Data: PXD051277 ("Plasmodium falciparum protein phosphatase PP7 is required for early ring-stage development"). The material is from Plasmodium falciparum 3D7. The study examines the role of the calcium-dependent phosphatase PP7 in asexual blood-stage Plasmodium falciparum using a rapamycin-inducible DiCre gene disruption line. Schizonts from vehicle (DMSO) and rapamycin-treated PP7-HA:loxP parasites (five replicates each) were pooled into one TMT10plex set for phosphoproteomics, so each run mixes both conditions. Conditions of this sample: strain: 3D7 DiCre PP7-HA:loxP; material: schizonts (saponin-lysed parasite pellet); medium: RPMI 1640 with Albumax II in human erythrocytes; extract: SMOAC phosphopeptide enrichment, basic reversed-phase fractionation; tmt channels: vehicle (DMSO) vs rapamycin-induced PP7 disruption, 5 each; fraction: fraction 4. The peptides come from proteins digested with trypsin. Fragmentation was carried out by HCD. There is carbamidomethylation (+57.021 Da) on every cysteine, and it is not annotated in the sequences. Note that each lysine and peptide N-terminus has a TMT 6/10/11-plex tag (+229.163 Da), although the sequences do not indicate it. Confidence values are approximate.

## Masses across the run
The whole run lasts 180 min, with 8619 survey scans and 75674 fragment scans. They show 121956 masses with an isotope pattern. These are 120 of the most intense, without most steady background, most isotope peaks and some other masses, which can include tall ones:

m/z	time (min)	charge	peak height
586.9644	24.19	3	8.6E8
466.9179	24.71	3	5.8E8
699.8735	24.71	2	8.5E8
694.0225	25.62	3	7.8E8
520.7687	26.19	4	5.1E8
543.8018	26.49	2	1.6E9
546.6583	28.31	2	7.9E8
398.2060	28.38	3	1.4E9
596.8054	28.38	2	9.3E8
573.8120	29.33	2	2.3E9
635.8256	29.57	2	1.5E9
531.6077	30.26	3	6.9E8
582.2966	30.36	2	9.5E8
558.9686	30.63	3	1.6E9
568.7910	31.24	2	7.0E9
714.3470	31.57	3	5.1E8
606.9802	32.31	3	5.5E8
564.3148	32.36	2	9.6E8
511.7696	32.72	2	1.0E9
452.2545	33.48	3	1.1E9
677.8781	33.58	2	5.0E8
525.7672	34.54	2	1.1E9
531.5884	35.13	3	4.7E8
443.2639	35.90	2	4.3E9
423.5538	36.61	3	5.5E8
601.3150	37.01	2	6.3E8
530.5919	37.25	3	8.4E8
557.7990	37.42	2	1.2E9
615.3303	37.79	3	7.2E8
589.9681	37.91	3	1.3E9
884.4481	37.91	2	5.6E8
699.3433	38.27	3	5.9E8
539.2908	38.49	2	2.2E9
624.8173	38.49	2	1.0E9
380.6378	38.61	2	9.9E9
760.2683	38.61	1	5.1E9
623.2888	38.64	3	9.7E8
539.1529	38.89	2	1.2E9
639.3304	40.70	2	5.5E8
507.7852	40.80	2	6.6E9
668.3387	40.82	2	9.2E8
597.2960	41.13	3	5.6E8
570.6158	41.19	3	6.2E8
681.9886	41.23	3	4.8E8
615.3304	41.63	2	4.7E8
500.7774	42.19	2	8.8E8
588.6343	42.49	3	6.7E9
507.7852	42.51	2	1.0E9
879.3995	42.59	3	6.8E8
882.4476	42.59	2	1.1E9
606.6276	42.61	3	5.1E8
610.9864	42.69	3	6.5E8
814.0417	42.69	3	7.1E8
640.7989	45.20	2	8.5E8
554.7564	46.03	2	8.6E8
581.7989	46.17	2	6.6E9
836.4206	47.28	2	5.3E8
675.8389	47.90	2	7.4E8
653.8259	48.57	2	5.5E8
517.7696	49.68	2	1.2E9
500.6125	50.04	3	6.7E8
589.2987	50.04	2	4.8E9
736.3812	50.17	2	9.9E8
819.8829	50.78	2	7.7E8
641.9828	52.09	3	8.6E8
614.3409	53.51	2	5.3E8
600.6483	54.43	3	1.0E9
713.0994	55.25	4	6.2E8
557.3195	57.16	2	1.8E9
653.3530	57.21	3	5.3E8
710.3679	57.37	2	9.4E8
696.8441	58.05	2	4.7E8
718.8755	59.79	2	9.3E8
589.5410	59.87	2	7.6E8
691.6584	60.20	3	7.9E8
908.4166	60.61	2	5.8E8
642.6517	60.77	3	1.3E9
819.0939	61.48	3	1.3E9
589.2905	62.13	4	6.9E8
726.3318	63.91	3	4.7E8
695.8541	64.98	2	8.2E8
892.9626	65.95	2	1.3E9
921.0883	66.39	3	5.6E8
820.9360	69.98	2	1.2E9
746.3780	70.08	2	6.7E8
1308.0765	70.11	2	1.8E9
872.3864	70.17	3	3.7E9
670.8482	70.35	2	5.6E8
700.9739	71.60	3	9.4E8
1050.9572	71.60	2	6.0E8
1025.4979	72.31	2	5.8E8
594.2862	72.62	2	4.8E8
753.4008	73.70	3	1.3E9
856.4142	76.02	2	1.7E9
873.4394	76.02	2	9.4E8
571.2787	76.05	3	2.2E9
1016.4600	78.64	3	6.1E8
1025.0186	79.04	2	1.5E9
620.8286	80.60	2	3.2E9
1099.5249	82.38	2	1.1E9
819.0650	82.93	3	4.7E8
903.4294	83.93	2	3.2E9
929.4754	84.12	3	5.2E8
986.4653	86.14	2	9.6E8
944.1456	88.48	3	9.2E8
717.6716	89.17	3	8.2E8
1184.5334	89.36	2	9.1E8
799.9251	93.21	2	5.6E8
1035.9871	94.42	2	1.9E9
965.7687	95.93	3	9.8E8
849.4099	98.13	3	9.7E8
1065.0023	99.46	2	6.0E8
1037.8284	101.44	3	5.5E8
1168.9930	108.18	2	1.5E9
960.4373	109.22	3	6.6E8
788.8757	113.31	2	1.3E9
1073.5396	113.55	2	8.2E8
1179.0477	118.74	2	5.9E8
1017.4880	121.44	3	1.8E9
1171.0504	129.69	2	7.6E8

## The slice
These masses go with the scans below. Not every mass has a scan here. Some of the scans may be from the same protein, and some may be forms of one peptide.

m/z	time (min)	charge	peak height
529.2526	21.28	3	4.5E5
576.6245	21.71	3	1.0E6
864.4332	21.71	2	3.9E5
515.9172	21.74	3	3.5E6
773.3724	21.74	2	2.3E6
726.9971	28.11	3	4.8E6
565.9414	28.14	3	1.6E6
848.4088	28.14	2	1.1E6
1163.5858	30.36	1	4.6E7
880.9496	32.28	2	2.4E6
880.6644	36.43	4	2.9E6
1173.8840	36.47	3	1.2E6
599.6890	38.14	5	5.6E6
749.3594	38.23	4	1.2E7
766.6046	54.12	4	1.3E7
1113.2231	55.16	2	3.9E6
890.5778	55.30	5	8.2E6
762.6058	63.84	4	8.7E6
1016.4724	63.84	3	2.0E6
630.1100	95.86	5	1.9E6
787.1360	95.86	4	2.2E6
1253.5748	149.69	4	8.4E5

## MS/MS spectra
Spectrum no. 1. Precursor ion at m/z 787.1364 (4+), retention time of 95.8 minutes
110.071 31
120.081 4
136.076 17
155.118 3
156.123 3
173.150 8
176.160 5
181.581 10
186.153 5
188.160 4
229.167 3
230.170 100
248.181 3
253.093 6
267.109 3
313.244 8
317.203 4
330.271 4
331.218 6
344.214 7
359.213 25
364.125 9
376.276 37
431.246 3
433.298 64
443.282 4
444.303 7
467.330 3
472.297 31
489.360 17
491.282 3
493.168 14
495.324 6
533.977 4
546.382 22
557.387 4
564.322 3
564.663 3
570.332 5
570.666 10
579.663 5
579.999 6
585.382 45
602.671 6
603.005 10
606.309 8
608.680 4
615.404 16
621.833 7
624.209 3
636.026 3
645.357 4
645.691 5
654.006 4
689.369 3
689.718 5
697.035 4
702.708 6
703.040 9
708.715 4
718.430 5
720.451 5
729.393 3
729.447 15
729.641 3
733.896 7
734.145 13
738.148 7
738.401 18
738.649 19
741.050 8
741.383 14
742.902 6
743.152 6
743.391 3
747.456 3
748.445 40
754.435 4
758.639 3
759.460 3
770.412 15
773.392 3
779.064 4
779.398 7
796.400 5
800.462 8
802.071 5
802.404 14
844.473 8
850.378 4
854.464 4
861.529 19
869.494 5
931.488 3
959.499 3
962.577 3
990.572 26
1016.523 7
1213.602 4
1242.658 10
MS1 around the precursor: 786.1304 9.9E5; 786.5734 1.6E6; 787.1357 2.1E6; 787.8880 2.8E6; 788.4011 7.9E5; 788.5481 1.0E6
Putative IDs:
#1 EIIYLEHDKHS(+79.97)QGDDNS(+79.97)LGK (firm)
From: RNA-binding protein NOB1, putative (PF3D7_0418700, Q8I1Q0)
Annotated peaks:
230.17 whole tag
433.30 y2
585.38 b3
748.45 b4
376.28 y1
110.07 imm(H)
472.30 b2
990.57 b6
359.21 b1
546.38 y3
861.53 b5
136.08 imm(Y)
615.40 y4-H3PO4
729.45 y5-H3PO4
1242.66 b8
800.46 b9^2+
844.47 y6-H3PO4
621.83 b8^2+
444.30 a2
1016.52 b12^2+
331.22 a1
495.32 KH internal
253.09 HD internal
580.00 b10^3+ 13C
579.66 b10^3+
720.45 a4
557.39 a3
533.98 b9^3+
267.11 EH internal
962.58 a6
467.33 KH-CO internal
959.50 y7-H3PO4
564.32 b7^2+

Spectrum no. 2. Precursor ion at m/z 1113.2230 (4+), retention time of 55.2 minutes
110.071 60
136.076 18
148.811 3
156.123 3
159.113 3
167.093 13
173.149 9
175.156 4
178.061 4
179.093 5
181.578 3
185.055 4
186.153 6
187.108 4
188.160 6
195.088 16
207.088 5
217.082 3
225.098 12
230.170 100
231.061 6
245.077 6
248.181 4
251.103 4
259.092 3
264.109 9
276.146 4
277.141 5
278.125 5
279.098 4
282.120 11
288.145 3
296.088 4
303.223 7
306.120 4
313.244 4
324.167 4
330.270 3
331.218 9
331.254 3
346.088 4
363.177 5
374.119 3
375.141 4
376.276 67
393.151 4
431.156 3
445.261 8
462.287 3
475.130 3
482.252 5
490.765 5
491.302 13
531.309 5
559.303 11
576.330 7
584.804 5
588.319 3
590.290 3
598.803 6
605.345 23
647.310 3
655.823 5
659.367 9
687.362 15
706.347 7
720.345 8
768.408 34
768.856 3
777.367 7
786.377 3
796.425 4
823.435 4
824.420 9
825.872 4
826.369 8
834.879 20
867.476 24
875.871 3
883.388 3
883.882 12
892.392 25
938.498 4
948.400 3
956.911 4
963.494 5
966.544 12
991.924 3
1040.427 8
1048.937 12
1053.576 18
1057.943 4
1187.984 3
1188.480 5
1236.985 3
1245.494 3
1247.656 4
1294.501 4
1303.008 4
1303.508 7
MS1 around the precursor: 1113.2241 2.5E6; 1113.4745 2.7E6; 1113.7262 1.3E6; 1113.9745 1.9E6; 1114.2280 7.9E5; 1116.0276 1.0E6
Putative IDs:
#1 TNNQHRSENENDDES(+79.97)DYDDDEELQGHSVVYNDK with an M+1 precursor (firm)
From: Uncharacterized protein (PF3D7_0113200, B9ZSJ1)
Annotated peaks:
230.17 whole tag
376.28 y1
110.07 imm(H)
768.41 y4
892.39 b13^2+
867.48 y5
605.35 y3
834.88 b12^2+
1053.58 y7
136.08 imm(Y)
195.09 GH internal
687.36 b4
491.30 y2
167.09 GH-CO internal
1048.94 b16-H3PO4^2+
225.10 HS internal
966.54 y6
883.88 b13-NH3^2+
559.30 b3
282.12 GHS internal
824.42 b5
331.22 b1
659.37 a4
264.11 GHS-H2O internal
720.35 b10^2+
445.26 b2
826.37 b12-NH3^2+
777.37 b11^2+
303.22 a1
1303.51 b20-H3PO4^2+ 13C
598.80 b8^2+
231.06 DD internal
245.08 DE internal
1188.48 b18-H3PO4^2+ 13C
531.31 a3
490.77 b6^2+
655.82 b9^2+
482.25 b6-NH3^2+
207.09 HS-H2O internal
963.49 b6-NH3
796.43 a5
956.91 b14^2+
1247.66 y9
346.09 DDD internal
279.10 DY internal
251.10 DY-CO internal
1303.01 b20-H3PO4^2+
324.17 HSV internal
187.11 SV internal
825.87 b12-H2O^2+
1245.49 b19-H3PO4^2+
647.31 b9-NH3^2+
259.09 EE internal
883.39 b13-H2O^2+
588.32 y3-NH3
159.11 SV-CO internal
374.12 DEE internal
217.08 SE internal
948.40 b14-NH3^2+
590.29 b8-NH3^2+
768.86 b11-NH3^2+
1187.98 b18-H3PO4^2+
475.13 DDDE internal

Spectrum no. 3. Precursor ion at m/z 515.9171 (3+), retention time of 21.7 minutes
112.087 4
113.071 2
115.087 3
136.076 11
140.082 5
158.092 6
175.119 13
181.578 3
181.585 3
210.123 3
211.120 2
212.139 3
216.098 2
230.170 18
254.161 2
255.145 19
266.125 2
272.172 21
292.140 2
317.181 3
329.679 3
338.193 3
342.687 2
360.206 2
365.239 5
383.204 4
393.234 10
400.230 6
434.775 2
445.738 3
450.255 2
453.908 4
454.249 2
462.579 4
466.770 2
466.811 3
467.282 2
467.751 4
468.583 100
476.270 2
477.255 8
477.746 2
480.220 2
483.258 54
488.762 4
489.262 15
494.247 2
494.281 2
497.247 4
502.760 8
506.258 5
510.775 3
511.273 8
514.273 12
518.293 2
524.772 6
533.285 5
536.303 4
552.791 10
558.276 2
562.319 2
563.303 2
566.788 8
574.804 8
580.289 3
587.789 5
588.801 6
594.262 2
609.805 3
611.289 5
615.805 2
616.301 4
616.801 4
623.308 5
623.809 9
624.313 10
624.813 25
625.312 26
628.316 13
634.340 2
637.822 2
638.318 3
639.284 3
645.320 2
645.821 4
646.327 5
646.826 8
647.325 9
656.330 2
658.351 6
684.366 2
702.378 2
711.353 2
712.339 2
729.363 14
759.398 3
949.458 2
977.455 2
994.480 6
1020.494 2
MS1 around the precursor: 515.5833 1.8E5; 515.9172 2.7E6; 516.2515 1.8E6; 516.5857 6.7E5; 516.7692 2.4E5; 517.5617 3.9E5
Putative IDs:
#1 YTS(+79.97)RTNNQPR (good)
From: Uncharacterized protein (PF3D7_0113200, B9ZSJ1)
Annotated peaks:
483.26 prec-H3PO4^3+
272.17 y2
255.15 y2-NH3
230.17 whole tag
729.36 y6
628.32 y5
175.12 y1
514.27 y4
136.08 imm(Y)
393.23 b1
588.80 b8-H3PO4^2+
158.09 y1-NH3
400.23 y3
524.77 b7-H3PO4^2+
611.29 y5-NH3
365.24 a1
497.25 y4-NH3
112.09 imm(R-NH3)
383.20 y3-NH3
467.75 b6-H3PO4^2+
360.21 b4-H3PO4^2+
712.34 y6-NH3
711.35 y6-H2O
476.27 b2-H2O
477.75 y8-H3PO4^2+
563.30 b3-H3PO4
254.16 y2-H2O
494.28 b2

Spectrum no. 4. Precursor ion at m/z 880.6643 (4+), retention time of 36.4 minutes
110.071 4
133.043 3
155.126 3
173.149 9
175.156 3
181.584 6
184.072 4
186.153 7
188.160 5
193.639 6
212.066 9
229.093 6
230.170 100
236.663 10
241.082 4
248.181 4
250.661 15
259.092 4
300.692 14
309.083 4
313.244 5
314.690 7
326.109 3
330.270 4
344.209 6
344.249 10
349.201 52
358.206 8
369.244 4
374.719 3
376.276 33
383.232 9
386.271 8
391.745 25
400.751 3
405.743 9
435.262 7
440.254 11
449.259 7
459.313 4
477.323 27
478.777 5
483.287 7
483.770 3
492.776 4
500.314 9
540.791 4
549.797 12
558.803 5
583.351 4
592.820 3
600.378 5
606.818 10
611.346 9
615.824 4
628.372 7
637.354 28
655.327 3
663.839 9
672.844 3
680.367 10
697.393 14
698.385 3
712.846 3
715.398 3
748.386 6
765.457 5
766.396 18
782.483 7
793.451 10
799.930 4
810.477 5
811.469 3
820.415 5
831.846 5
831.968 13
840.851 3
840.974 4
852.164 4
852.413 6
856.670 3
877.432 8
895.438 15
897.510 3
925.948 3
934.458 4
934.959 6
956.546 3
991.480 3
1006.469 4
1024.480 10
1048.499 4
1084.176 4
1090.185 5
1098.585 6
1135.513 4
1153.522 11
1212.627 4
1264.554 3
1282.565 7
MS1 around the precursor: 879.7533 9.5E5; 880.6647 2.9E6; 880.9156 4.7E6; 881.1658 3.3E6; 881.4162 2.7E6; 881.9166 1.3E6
Putative IDs:
#1 RNQS(+79.97)ISSNNNNNNNKEEEEECTK (good)
#2 RNQSIS(+79.97)SNNNNNNNKEEEEECTK (speculative)
Localization is not certain.
From: Uncharacterized protein (PF3D7_0113200, B9ZSJ1)
Annotated peaks for the leading candidate:
230.17 whole tag
349.20 b4-H3PO4^2+
376.28 y1
637.35 y3
477.32 y2
766.40 y4
895.44 y5
250.66 b2^2+
697.39 b4-H3PO4
549.80 b8-H3PO4^2+
1153.52 y7
1024.48 y6
606.82 b9-H3PO4^2+
500.31 b2
611.35 b3-NH3
405.74 b5-H3PO4^2+
663.84 b10-H3PO4^2+
386.27 b1
877.43 y10^2+
314.69 b3^2+
449.26 b6-H3PO4^2+
483.29 b2-NH3
1282.57 y8
628.37 b3
934.96 y11^2+ 13C
748.39 y4-H2O
229.09 NN internal
1098.59 b8-H3PO4
193.64 b1^2+
810.48 b5-H3PO4
820.42 y9^2+
600.38 a3
241.08 EE-H2O internal
1135.51 y7-H2O
459.31 y2-H2O
492.78 b7-H3PO4^2+
259.09 EE internal
1006.47 y6-H2O
934.46 y11^2+
1212.63 b9-H3PO4
1048.50 y13^2+
897.51 b6-H3PO4
991.48 y12^2+
715.40 NNKE internal
1264.55 y8-H2O
925.95 y11-NH3^2+
133.04 imm(C(cam))

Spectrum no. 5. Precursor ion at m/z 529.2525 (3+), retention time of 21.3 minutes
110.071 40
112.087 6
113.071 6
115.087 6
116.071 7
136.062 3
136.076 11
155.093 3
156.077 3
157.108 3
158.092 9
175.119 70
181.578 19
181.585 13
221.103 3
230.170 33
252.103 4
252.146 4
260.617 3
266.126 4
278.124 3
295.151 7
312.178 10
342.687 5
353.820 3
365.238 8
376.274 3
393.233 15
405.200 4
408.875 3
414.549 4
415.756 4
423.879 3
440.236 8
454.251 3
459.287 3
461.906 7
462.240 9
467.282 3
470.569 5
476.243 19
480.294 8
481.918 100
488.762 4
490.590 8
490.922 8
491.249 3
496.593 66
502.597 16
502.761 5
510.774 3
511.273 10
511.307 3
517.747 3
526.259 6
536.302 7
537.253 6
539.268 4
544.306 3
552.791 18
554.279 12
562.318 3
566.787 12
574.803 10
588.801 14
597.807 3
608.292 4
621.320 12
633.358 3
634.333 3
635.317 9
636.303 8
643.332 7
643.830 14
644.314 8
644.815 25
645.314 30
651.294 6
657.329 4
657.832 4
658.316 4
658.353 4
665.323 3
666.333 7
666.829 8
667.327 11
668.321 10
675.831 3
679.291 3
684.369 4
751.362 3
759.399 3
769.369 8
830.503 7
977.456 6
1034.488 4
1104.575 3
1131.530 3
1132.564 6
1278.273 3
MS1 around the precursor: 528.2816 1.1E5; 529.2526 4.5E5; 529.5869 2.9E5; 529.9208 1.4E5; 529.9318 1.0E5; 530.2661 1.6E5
Putative IDs:
#1 YTS(+79.97)RTNNQHR (fair)
#2 YT(+79.97)SRTNNQHR (speculative)
#3 YTSRT(+79.97)NNQHR (speculative)
Localization is not certain.
From: Uncharacterized protein (PF3D7_0113200, B9ZSJ1)
Annotated peaks for the leading candidate:
175.12 y1
496.59 prec-H3PO4^3+
110.07 imm(H)
230.17 whole tag
393.23 b1
588.80 b8-H3PO4^2+
554.28 y4
136.08 imm(Y)
668.32 y5
312.18 y2
158.09 y1-NH3
769.37 y6
365.24 a1
440.24 y3
295.15 y2-NH3
112.09 imm(R-NH3)
537.25 y4-NH3
651.29 y5-NH3
657.83 b9-H3PO4^2+ 13C
657.33 b9-H3PO4^2+
157.11 y1-H2O
751.36 y6-H2O

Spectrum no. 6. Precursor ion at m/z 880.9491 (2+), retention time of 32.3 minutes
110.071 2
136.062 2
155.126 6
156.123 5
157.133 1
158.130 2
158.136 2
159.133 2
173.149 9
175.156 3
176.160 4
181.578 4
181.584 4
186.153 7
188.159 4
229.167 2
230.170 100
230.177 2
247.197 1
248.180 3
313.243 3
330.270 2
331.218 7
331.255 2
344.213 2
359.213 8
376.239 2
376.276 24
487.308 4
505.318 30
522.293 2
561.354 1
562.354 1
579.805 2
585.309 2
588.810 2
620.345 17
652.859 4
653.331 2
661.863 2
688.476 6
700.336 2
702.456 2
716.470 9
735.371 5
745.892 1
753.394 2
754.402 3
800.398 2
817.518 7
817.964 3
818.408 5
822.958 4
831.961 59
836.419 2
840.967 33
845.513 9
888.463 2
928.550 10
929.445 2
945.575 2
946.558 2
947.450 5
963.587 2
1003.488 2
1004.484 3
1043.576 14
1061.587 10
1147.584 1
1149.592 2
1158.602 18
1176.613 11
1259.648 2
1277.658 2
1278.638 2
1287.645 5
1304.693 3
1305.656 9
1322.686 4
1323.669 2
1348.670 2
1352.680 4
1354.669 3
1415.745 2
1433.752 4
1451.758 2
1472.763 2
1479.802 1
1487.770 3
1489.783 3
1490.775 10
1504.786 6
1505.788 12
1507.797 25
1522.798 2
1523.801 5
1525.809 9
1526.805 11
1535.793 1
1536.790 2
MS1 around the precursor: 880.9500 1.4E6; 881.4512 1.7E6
Putative IDs:
#1 EKET(+79.97)DDEK (firm)
From: RNA-binding protein NOB1, putative (PF3D7_0418700, Q8I1Q0)
Annotated peaks:
230.17 whole tag
831.96 prec-H3PO4^2+
505.32 y2
376.28 y1
1158.60 b6-H3PO4
620.35 y3
1043.58 b5-H3PO4
928.55 b4-H3PO4
845.51 b3
716.47 b2
359.21 b1
817.52 a3
331.22 a1
688.48 a2
735.37 y4
818.41 y5-H3PO4
947.45 y6-H3PO4
1287.65 b7-H3PO4
487.31 y2-H2O
652.86 y7-H3PO4^2+
522.29 b5-H3PO4^2+
579.81 b6-H3PO4^2+

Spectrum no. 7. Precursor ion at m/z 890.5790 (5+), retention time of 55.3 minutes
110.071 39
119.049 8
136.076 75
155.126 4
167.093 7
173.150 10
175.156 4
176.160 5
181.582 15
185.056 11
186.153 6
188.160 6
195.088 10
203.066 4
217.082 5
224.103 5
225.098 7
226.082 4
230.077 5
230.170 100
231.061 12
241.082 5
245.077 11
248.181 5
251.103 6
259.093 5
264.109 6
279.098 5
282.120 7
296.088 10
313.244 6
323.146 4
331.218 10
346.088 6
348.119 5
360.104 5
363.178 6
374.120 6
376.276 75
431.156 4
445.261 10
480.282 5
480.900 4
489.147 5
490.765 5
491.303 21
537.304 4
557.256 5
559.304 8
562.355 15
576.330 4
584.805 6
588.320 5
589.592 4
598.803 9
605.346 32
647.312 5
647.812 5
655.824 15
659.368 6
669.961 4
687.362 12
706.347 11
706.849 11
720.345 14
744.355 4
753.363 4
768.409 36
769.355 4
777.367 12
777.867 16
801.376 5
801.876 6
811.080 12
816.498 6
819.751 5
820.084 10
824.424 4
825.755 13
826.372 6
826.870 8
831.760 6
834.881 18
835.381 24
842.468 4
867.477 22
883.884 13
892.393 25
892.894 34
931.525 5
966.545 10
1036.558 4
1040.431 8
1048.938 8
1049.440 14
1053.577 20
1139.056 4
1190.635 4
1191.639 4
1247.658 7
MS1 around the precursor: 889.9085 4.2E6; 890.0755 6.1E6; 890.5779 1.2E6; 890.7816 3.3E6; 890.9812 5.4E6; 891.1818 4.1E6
Putative IDs:
#1 TNNQHRSENENDDES(+79.97)DYDDDEELQGHSVVYNDK (good)
From: Uncharacterized protein (PF3D7_0113200, B9ZSJ1)
Annotated peaks:
230.17 whole tag
376.28 y1
136.08 imm(Y)
110.07 imm(H)
768.41 y4
892.89 b13^2+ 13C
605.35 y3
892.39 b13^2+
835.38 b12^2+ 13C
867.48 y5
491.30 y2
1053.58 y7
834.88 b12^2+
777.87 b11^2+ 13C
655.82 b9^2+
720.35 b10^2+
1049.44 b16-H3PO4^2+ 13C
883.88 b13-NH3^2+
777.37 b11^2+
687.36 b4
231.06 DD internal
245.08 DE internal
331.22 b1
966.55 y6
195.09 GH internal
445.26 b2
598.80 b8^2+
559.30 b3
826.87 b12-NH3^2+ 13C
1048.94 b16-H3PO4^2+
1247.66 y9
282.12 GHS internal
225.10 HS internal
167.09 GH-CO internal
346.09 DDD internal
251.10 DY-CO internal
264.11 GHS-H2O internal
374.12 DEE internal
826.37 b12-NH3^2+
659.37 a4
647.81 b9-NH3^2+ 13C
241.08 EE-H2O internal
259.09 EE internal
490.77 b6^2+
360.10 DDE internal
647.31 b9-NH3^2+
489.15 DDEE internal
588.32 y3-NH3
230.08 ND internal
279.10 DY internal
217.08 SE internal
1191.64 y8 13C
203.07 DD-CO internal
323.15 QGH internal
1190.64 y8
824.42 b5
1036.56 y7-NH3

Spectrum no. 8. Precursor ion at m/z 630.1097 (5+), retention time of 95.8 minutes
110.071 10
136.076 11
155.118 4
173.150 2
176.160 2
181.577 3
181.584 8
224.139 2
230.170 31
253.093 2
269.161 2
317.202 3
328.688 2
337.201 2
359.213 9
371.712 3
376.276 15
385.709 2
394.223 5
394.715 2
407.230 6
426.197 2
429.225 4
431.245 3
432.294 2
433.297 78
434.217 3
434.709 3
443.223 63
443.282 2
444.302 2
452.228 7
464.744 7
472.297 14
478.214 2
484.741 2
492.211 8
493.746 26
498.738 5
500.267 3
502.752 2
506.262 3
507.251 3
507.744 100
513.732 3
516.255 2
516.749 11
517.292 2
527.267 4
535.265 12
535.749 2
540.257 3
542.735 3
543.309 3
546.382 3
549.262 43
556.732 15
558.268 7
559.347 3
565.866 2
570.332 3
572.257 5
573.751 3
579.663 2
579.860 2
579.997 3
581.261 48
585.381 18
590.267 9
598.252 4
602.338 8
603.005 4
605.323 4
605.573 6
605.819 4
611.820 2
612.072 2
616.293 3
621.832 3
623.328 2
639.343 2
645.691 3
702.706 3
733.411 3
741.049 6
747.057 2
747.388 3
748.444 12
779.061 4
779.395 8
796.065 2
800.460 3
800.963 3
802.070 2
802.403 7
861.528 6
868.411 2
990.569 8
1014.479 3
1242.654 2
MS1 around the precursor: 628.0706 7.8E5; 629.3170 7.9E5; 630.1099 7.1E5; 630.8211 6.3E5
Putative IDs:
#1 EIIYLEHDKHS(+79.97)QGDDNS(+79.97)LGK with an M+1 precursor (good)
From: RNA-binding protein NOB1, putative (PF3D7_0418700, Q8I1Q0)
Annotated peaks:
433.30 y2
230.17 whole tag
585.38 b3
376.28 y1
472.30 b2
748.44 b4
136.08 imm(Y)
110.07 imm(H)
359.21 b1
990.57 b6
558.27 y19^5+
861.53 b5
800.96 b9^2+ 13C
580.00 b10^3+ 13C
546.38 y3
621.83 b8^2+
800.46 b9^2+
444.30 a2
579.66 b10^3+
1242.65 b8

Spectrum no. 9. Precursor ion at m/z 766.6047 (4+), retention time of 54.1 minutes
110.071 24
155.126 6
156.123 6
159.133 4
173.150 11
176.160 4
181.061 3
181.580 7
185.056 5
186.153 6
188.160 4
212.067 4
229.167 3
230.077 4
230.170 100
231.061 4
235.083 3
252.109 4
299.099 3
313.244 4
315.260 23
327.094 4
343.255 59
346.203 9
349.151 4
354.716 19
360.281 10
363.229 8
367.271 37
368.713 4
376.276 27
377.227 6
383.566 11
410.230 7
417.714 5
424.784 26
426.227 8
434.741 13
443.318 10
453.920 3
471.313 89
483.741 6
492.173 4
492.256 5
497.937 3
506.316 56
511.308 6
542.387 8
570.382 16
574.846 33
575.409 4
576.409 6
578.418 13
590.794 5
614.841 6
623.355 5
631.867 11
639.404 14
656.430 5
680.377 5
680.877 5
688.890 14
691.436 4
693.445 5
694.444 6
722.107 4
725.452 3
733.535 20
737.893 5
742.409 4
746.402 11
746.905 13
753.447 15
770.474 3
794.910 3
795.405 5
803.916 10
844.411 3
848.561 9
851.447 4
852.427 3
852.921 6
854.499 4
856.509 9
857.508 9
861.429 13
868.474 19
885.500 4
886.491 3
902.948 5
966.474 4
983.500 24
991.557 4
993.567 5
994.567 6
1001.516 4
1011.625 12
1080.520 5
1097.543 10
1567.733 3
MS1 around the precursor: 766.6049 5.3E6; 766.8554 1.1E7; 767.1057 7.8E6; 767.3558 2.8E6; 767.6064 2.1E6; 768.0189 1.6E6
Putative IDs:
#1 LQVS(+79.97)NDDNM(+15.99)DDDNNHYDKK (firm)
From: RNA-binding protein NOB1, putative (PF3D7_0418700, Q8I1Q0)
Annotated peaks:
230.17 whole tag
471.31 b2
343.26 b1
506.32 y4^2+
367.27 y2^2+
574.85 y5^2+
376.28 y1
424.78 y3^2+
110.07 imm(H)
983.50 b7-H3PO4
315.26 a1
733.54 y2
868.47 b6-H3PO4
570.38 b3
753.45 b5-H3PO4
688.89 y7^2+
639.40 b4-H3PO4
746.91 y8^2+ 13C
861.43 y10^2+
1011.63 y4
631.87 y6^2+
383.57 y5^3+
746.40 y8^2+
1097.54 b8-H3PO4
443.32 a2
803.92 y9^2+
848.56 y3
542.39 a3
852.92 y10-NH3^2+
680.88 y7-NH3^2+ 13C
795.41 y9-NH3^2+
623.36 y6-NH3^2+
680.38 y7-NH3^2+
737.89 y8-NH3^2+
230.08 ND internal
231.06 DD internal
252.11 NH internal
497.94 y8^3+
794.91 y9-H2O^2+
852.43 y10-H2O^2+

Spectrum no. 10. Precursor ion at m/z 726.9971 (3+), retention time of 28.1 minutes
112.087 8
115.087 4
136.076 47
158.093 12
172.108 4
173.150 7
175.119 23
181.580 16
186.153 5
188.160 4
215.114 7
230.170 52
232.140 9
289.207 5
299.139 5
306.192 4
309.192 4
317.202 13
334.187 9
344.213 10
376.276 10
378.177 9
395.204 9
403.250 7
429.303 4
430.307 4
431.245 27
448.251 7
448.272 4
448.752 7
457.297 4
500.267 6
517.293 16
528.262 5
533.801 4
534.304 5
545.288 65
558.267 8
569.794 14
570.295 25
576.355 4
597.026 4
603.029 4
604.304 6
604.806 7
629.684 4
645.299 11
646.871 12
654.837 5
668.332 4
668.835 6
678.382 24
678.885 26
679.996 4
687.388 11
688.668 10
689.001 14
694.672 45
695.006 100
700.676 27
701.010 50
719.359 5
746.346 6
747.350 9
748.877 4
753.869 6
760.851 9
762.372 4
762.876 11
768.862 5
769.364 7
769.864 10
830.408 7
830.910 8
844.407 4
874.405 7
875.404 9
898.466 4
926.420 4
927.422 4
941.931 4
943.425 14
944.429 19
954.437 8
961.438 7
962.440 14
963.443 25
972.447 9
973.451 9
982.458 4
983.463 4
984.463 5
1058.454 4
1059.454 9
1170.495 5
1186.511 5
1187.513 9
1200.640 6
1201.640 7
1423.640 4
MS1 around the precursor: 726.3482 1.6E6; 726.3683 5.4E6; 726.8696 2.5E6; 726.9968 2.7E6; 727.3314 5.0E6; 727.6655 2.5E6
Putative IDs:
#1 SNNPPRQDS(+79.97)QTSYYGR (firm)
From: Uncharacterized protein (PF3D7_0113200, B9ZSJ1)
Annotated peaks:
545.29 b3
230.17 whole tag
136.08 imm(Y)
431.25 b2
175.12 y1
517.29 a3
569.79 b8^2+
943.43 y8-H3PO4
317.20 b1
158.09 y1-NH3
645.30 y5
769.86 y13-H3PO4^2+ 13C2
395.20 y3
378.18 y3-NH3
232.14 y2
112.09 imm(R-NH3)
558.27 y4
448.75 b6^2+ 13C
448.25 b6^2+
769.36 y13-H3PO4^2+ 13C
604.81 b9-H3PO4^2+ 13C
403.25 a2
215.11 y2-NH3
874.41 y7
746.35 y6
604.30 b9-H3PO4^2+
668.84 b10-H3PO4^2+ 13C
528.26 b3-NH3
768.86 y13-H3PO4^2+
289.21 a1
1186.51 y10-H3PO4
668.33 b10-H3PO4^2+
1058.45 y9-H3PO4
762.37 b12-H3PO4^2+

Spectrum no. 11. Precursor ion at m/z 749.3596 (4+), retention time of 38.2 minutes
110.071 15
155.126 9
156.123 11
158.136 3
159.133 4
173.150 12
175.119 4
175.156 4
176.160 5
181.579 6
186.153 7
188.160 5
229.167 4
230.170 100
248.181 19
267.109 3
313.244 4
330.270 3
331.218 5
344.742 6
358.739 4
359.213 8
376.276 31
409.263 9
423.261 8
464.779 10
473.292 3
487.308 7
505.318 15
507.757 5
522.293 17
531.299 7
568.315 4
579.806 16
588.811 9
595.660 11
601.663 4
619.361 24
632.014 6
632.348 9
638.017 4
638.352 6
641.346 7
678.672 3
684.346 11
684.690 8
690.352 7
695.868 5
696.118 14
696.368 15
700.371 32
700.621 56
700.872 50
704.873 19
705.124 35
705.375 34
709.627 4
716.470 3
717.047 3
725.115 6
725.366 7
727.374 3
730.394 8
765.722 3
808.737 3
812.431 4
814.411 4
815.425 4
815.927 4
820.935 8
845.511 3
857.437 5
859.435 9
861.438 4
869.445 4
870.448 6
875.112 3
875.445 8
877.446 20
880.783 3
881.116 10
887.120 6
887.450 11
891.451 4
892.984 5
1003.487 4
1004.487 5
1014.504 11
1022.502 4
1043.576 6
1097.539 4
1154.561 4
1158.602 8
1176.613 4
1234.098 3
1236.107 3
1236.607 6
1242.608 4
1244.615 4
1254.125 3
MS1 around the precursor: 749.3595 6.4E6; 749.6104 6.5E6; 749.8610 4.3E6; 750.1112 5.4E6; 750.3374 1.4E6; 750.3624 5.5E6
Against scan 6, the neutral mass is about 1233.53 Da heavier. Recurring here: that scan's b1, b2, b3, y1 and y2.
Putative IDs:
#1 EKET(+79.97)DDEKGT(+79.97)HEENEK (firm)
From: RNA-binding protein NOB1, putative (PF3D7_0418700, Q8I1Q0)
Annotated peaks:
230.17 whole tag
376.28 y1
619.36 y3
877.45 y5
522.29 b5-H3PO4^2+
579.81 b6-H3PO4^2+
110.07 imm(H)
505.32 y2
1014.50 y6
464.78 b4-H3PO4^2+
859.44 y5-H2O
359.21 b1
423.26 b3^2+
1158.60 b6-H3PO4
730.39 y4-H2O
820.94 y10-H3PO4^2+
487.31 y2-H2O
1043.58 b5-H3PO4
331.22 a1
507.76 y6^2+
1154.56 y8-H3PO4
358.74 b2^2+
1097.54 y7-H3PO4
891.45 b9-H2O^2+
845.51 b3
716.47 b2

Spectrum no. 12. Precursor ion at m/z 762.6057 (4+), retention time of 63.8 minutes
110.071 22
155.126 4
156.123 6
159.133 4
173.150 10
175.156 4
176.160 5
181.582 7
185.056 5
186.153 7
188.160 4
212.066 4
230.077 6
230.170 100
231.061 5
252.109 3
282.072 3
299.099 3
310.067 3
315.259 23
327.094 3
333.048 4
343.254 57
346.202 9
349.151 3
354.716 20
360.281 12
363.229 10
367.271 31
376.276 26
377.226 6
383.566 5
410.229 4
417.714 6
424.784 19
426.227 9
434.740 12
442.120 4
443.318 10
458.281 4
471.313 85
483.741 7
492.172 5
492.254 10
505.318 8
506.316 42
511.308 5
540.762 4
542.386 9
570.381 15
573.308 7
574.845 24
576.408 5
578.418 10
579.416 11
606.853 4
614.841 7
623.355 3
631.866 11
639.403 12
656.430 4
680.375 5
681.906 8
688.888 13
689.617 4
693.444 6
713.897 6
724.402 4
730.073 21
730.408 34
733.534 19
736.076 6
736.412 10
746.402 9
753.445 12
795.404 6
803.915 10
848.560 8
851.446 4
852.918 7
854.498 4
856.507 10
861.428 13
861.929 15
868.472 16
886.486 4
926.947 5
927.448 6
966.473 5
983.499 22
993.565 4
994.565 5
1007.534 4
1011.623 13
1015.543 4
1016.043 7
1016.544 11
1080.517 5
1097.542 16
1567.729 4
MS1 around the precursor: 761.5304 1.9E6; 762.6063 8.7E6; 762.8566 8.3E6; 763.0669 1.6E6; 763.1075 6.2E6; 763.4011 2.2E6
Compared with scan 9, this peptide measures about 16.00 Da lighter. Recurring here: that scan's y4^2+, y5^2+, y5^3+, y6^2+, y7^2+, y8^2+, y9^2+ and y10^2+.
Putative IDs:
#1 LQVS(+79.97)NDDNMDDDNNHYDKK (firm)
From: RNA-binding protein NOB1, putative (PF3D7_0418700, Q8I1Q0)
Annotated peaks:
230.17 whole tag
471.31 b2
343.25 b1
506.32 y4^2+
367.27 y2^2+
376.28 y1
574.85 y5^2+
315.26 a1
110.07 imm(H)
983.50 b7-H3PO4
733.53 y2
424.78 y3^2+
868.47 b6-H3PO4
1097.54 b8-H3PO4
570.38 b3
861.93 y10^2+ 13C
861.43 y10^2+
1011.62 y4
688.89 y7^2+
639.40 b4-H3PO4
753.45 b5-H3PO4
631.87 y6^2+
803.92 y9^2+
443.32 a2
746.40 y8^2+
542.39 a3
848.56 y3
852.92 y10-NH3^2+
927.45 y11^2+ 13C
795.40 y9-NH3^2+
230.08 ND internal
231.06 DD internal
680.38 y7-NH3^2+
926.95 y11^2+
383.57 y5^3+
623.36 y6-NH3^2+
252.11 NH internal

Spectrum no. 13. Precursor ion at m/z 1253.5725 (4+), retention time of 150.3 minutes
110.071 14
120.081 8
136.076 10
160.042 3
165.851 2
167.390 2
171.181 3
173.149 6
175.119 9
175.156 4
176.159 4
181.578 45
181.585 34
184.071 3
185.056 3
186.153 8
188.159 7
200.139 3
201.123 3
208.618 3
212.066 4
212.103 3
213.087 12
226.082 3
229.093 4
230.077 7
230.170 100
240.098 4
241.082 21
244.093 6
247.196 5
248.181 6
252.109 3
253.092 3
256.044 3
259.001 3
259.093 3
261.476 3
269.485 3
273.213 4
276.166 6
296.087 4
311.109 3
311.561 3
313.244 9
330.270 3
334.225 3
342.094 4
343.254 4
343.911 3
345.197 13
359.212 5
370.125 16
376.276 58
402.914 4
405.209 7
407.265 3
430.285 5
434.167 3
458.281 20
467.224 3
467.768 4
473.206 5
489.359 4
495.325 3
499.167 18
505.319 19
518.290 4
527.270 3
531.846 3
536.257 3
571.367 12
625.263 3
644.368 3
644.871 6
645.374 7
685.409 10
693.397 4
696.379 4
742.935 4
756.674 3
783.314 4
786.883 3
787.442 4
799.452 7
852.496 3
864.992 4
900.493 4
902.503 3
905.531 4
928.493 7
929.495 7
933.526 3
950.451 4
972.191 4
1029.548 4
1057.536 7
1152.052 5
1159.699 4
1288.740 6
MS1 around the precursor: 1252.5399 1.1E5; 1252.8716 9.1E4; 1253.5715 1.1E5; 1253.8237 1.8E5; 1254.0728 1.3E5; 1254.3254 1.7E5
Putative IDs: not identified

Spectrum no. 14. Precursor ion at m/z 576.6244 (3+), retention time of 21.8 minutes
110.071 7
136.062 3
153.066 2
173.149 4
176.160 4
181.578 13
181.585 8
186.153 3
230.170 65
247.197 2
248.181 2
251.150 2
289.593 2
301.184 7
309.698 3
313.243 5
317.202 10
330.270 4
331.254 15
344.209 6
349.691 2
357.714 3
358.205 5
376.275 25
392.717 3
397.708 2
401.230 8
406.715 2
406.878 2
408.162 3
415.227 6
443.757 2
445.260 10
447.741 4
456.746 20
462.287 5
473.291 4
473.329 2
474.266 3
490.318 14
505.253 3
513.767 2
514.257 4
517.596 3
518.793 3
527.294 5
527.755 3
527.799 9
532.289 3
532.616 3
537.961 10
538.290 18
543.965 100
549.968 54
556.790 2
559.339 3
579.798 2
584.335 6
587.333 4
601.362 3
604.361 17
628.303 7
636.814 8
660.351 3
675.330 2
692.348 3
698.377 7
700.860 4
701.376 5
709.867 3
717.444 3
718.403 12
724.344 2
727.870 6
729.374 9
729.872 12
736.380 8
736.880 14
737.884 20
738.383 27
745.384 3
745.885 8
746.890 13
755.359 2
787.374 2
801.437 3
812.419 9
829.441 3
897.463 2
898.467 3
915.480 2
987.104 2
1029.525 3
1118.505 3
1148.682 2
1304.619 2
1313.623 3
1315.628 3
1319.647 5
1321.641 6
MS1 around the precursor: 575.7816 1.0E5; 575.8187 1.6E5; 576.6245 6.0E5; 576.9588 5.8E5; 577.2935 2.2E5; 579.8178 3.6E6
Putative IDs:
#1 SQRNNT(+79.97)NNNK (firm)
From: Uncharacterized protein (PF3D7_0113200, B9ZSJ1)
Annotated peaks:
543.97 prec-H3PO4^3+
230.17 whole tag
376.28 y1
456.75 b6-H3PO4^2+
604.36 y3
490.32 y2
718.40 y4
317.20 b1
445.26 b2
812.42 b5-NH3
301.18 b3^2+
698.38 b4-NH3
584.34 b3-NH3
415.23 b5^2+
701.38 y4-NH3
358.21 b4^2+
473.29 y2-NH3
587.33 y3-NH3
801.44 y5-H3PO4
1029.53 y7-H3PO4
601.36 b3
829.44 b5
349.69 b4-NH3^2+
513.77 b7-H3PO4^2+
915.48 y6-H3PO4
406.72 b5-NH3^2+

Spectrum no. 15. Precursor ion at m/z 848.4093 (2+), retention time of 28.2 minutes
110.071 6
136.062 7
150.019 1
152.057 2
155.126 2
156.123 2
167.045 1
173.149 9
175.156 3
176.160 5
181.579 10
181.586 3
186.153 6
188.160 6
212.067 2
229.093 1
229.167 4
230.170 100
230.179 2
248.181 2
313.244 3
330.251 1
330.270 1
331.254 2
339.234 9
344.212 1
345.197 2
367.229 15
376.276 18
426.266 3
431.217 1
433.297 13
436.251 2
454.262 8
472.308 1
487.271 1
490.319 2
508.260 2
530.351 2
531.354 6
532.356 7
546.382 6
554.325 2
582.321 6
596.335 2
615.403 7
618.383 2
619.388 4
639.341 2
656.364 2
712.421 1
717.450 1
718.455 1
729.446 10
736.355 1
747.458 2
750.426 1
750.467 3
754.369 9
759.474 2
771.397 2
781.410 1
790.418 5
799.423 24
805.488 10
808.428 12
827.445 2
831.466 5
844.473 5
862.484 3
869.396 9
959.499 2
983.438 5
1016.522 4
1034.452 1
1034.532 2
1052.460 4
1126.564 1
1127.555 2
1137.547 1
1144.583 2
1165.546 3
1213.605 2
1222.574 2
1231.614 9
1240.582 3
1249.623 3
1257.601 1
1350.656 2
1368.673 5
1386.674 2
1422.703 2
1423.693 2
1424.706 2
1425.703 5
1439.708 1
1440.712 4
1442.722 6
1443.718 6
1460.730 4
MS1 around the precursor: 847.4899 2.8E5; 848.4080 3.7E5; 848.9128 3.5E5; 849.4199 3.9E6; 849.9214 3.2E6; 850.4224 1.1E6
Relative to scan 1, the neutral mass is about 1449.71 Da lighter. Recurring here: that scan's y1, y2 and y3.
Putative IDs:
#1 HSQGDDNS(+79.97)LGK (firm)
From: RNA-binding protein NOB1, putative (PF3D7_0418700, Q8I1Q0)
Annotated peaks:
230.17 whole tag
799.42 prec-H3PO4^2+
376.28 y1
367.23 b1
433.30 y2
729.45 y5-H3PO4
339.23 a1
754.37 b5
1231.61 y10-H3PO4
869.40 b6
454.26 b2
615.40 y4-H3PO4
546.38 y3
110.07 imm(H)
582.32 b3
983.44 b7
844.47 y6-H3PO4
1016.52 y8-H3PO4
1052.46 b8-H3PO4
426.27 a2
1165.55 b9-H3PO4
639.34 b4
554.33 a3
1222.57 b10-H3PO4
1144.58 y9-H3PO4
436.25 b2-H2O
959.50 y7-H3PO4
736.36 b5-H2O

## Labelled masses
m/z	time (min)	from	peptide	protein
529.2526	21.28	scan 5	YTS(+79.97)RTNNQHR (site uncertain)	Uncharacterized protein (B9ZSJ1)
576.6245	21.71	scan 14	SQRNNT(+79.97)NNNK	Uncharacterized protein (B9ZSJ1)
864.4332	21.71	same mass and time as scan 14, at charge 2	SQRNNT(+79.97)NNNK	Uncharacterized protein (B9ZSJ1)
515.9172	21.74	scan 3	YTS(+79.97)RTNNQPR	Uncharacterized protein (B9ZSJ1)
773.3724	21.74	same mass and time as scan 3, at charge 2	YTS(+79.97)RTNNQPR	Uncharacterized protein (B9ZSJ1)
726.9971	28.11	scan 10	SNNPPRQDS(+79.97)QTSYYGR	Uncharacterized protein (B9ZSJ1)
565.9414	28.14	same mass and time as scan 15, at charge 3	HSQGDDNS(+79.97)LGK	RNA-binding protein NOB1, putative (Q8I1Q0)
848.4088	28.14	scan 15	HSQGDDNS(+79.97)LGK	RNA-binding protein NOB1, putative (Q8I1Q0)
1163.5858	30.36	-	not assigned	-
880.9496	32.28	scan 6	EKET(+79.97)DDEK	RNA-binding protein NOB1, putative (Q8I1Q0)
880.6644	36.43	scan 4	RNQS(+79.97)ISSNNNNNNNKEEEEECTK (site uncertain)	Uncharacterized protein (B9ZSJ1)
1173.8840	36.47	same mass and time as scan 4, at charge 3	RNQS(+79.97)ISSNNNNNNNKEEEEECTK (site uncertain)	Uncharacterized protein (B9ZSJ1)
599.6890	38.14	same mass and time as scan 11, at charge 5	EKET(+79.97)DDEKGT(+79.97)HEENEK	RNA-binding protein NOB1, putative (Q8I1Q0)
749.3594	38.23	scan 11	EKET(+79.97)DDEKGT(+79.97)HEENEK	RNA-binding protein NOB1, putative (Q8I1Q0)
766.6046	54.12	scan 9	LQVS(+79.97)NDDNM(+15.99)DDDNNHYDKK	RNA-binding protein NOB1, putative (Q8I1Q0)
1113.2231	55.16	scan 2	TNNQHRSENENDDES(+79.97)DYDDDEELQGHSVVYNDK with an M+1 precursor	Uncharacterized protein (B9ZSJ1)
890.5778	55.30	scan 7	TNNQHRSENENDDES(+79.97)DYDDDEELQGHSVVYNDK	Uncharacterized protein (B9ZSJ1)
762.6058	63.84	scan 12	LQVS(+79.97)NDDNMDDDNNHYDKK	RNA-binding protein NOB1, putative (Q8I1Q0)
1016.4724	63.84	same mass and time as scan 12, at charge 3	LQVS(+79.97)NDDNMDDDNNHYDKK	RNA-binding protein NOB1, putative (Q8I1Q0)
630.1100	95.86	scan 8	EIIYLEHDKHS(+79.97)QGDDNS(+79.97)LGK with an M+1 precursor	RNA-binding protein NOB1, putative (Q8I1Q0)
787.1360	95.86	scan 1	EIIYLEHDKHS(+79.97)QGDDNS(+79.97)LGK	RNA-binding protein NOB1, putative (Q8I1Q0)
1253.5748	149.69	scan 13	not assigned	-

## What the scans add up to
- Scans 1, 6, 8, 9, 11, 12 and 15: 5 peptides of RNA-binding protein NOB1, putative (PF3D7_0418700, Q8I1Q0). These scans cover residues 153-168 and 193-231 of its 569 residues.
- Scans 2, 3, 4, 5, 7, 10 and 14: 6 peptides of Uncharacterized protein (PF3D7_0113200, B9ZSJ1). These scans cover residues 185-207, 307-316, 331-383 and 410-419 of its 592 residues.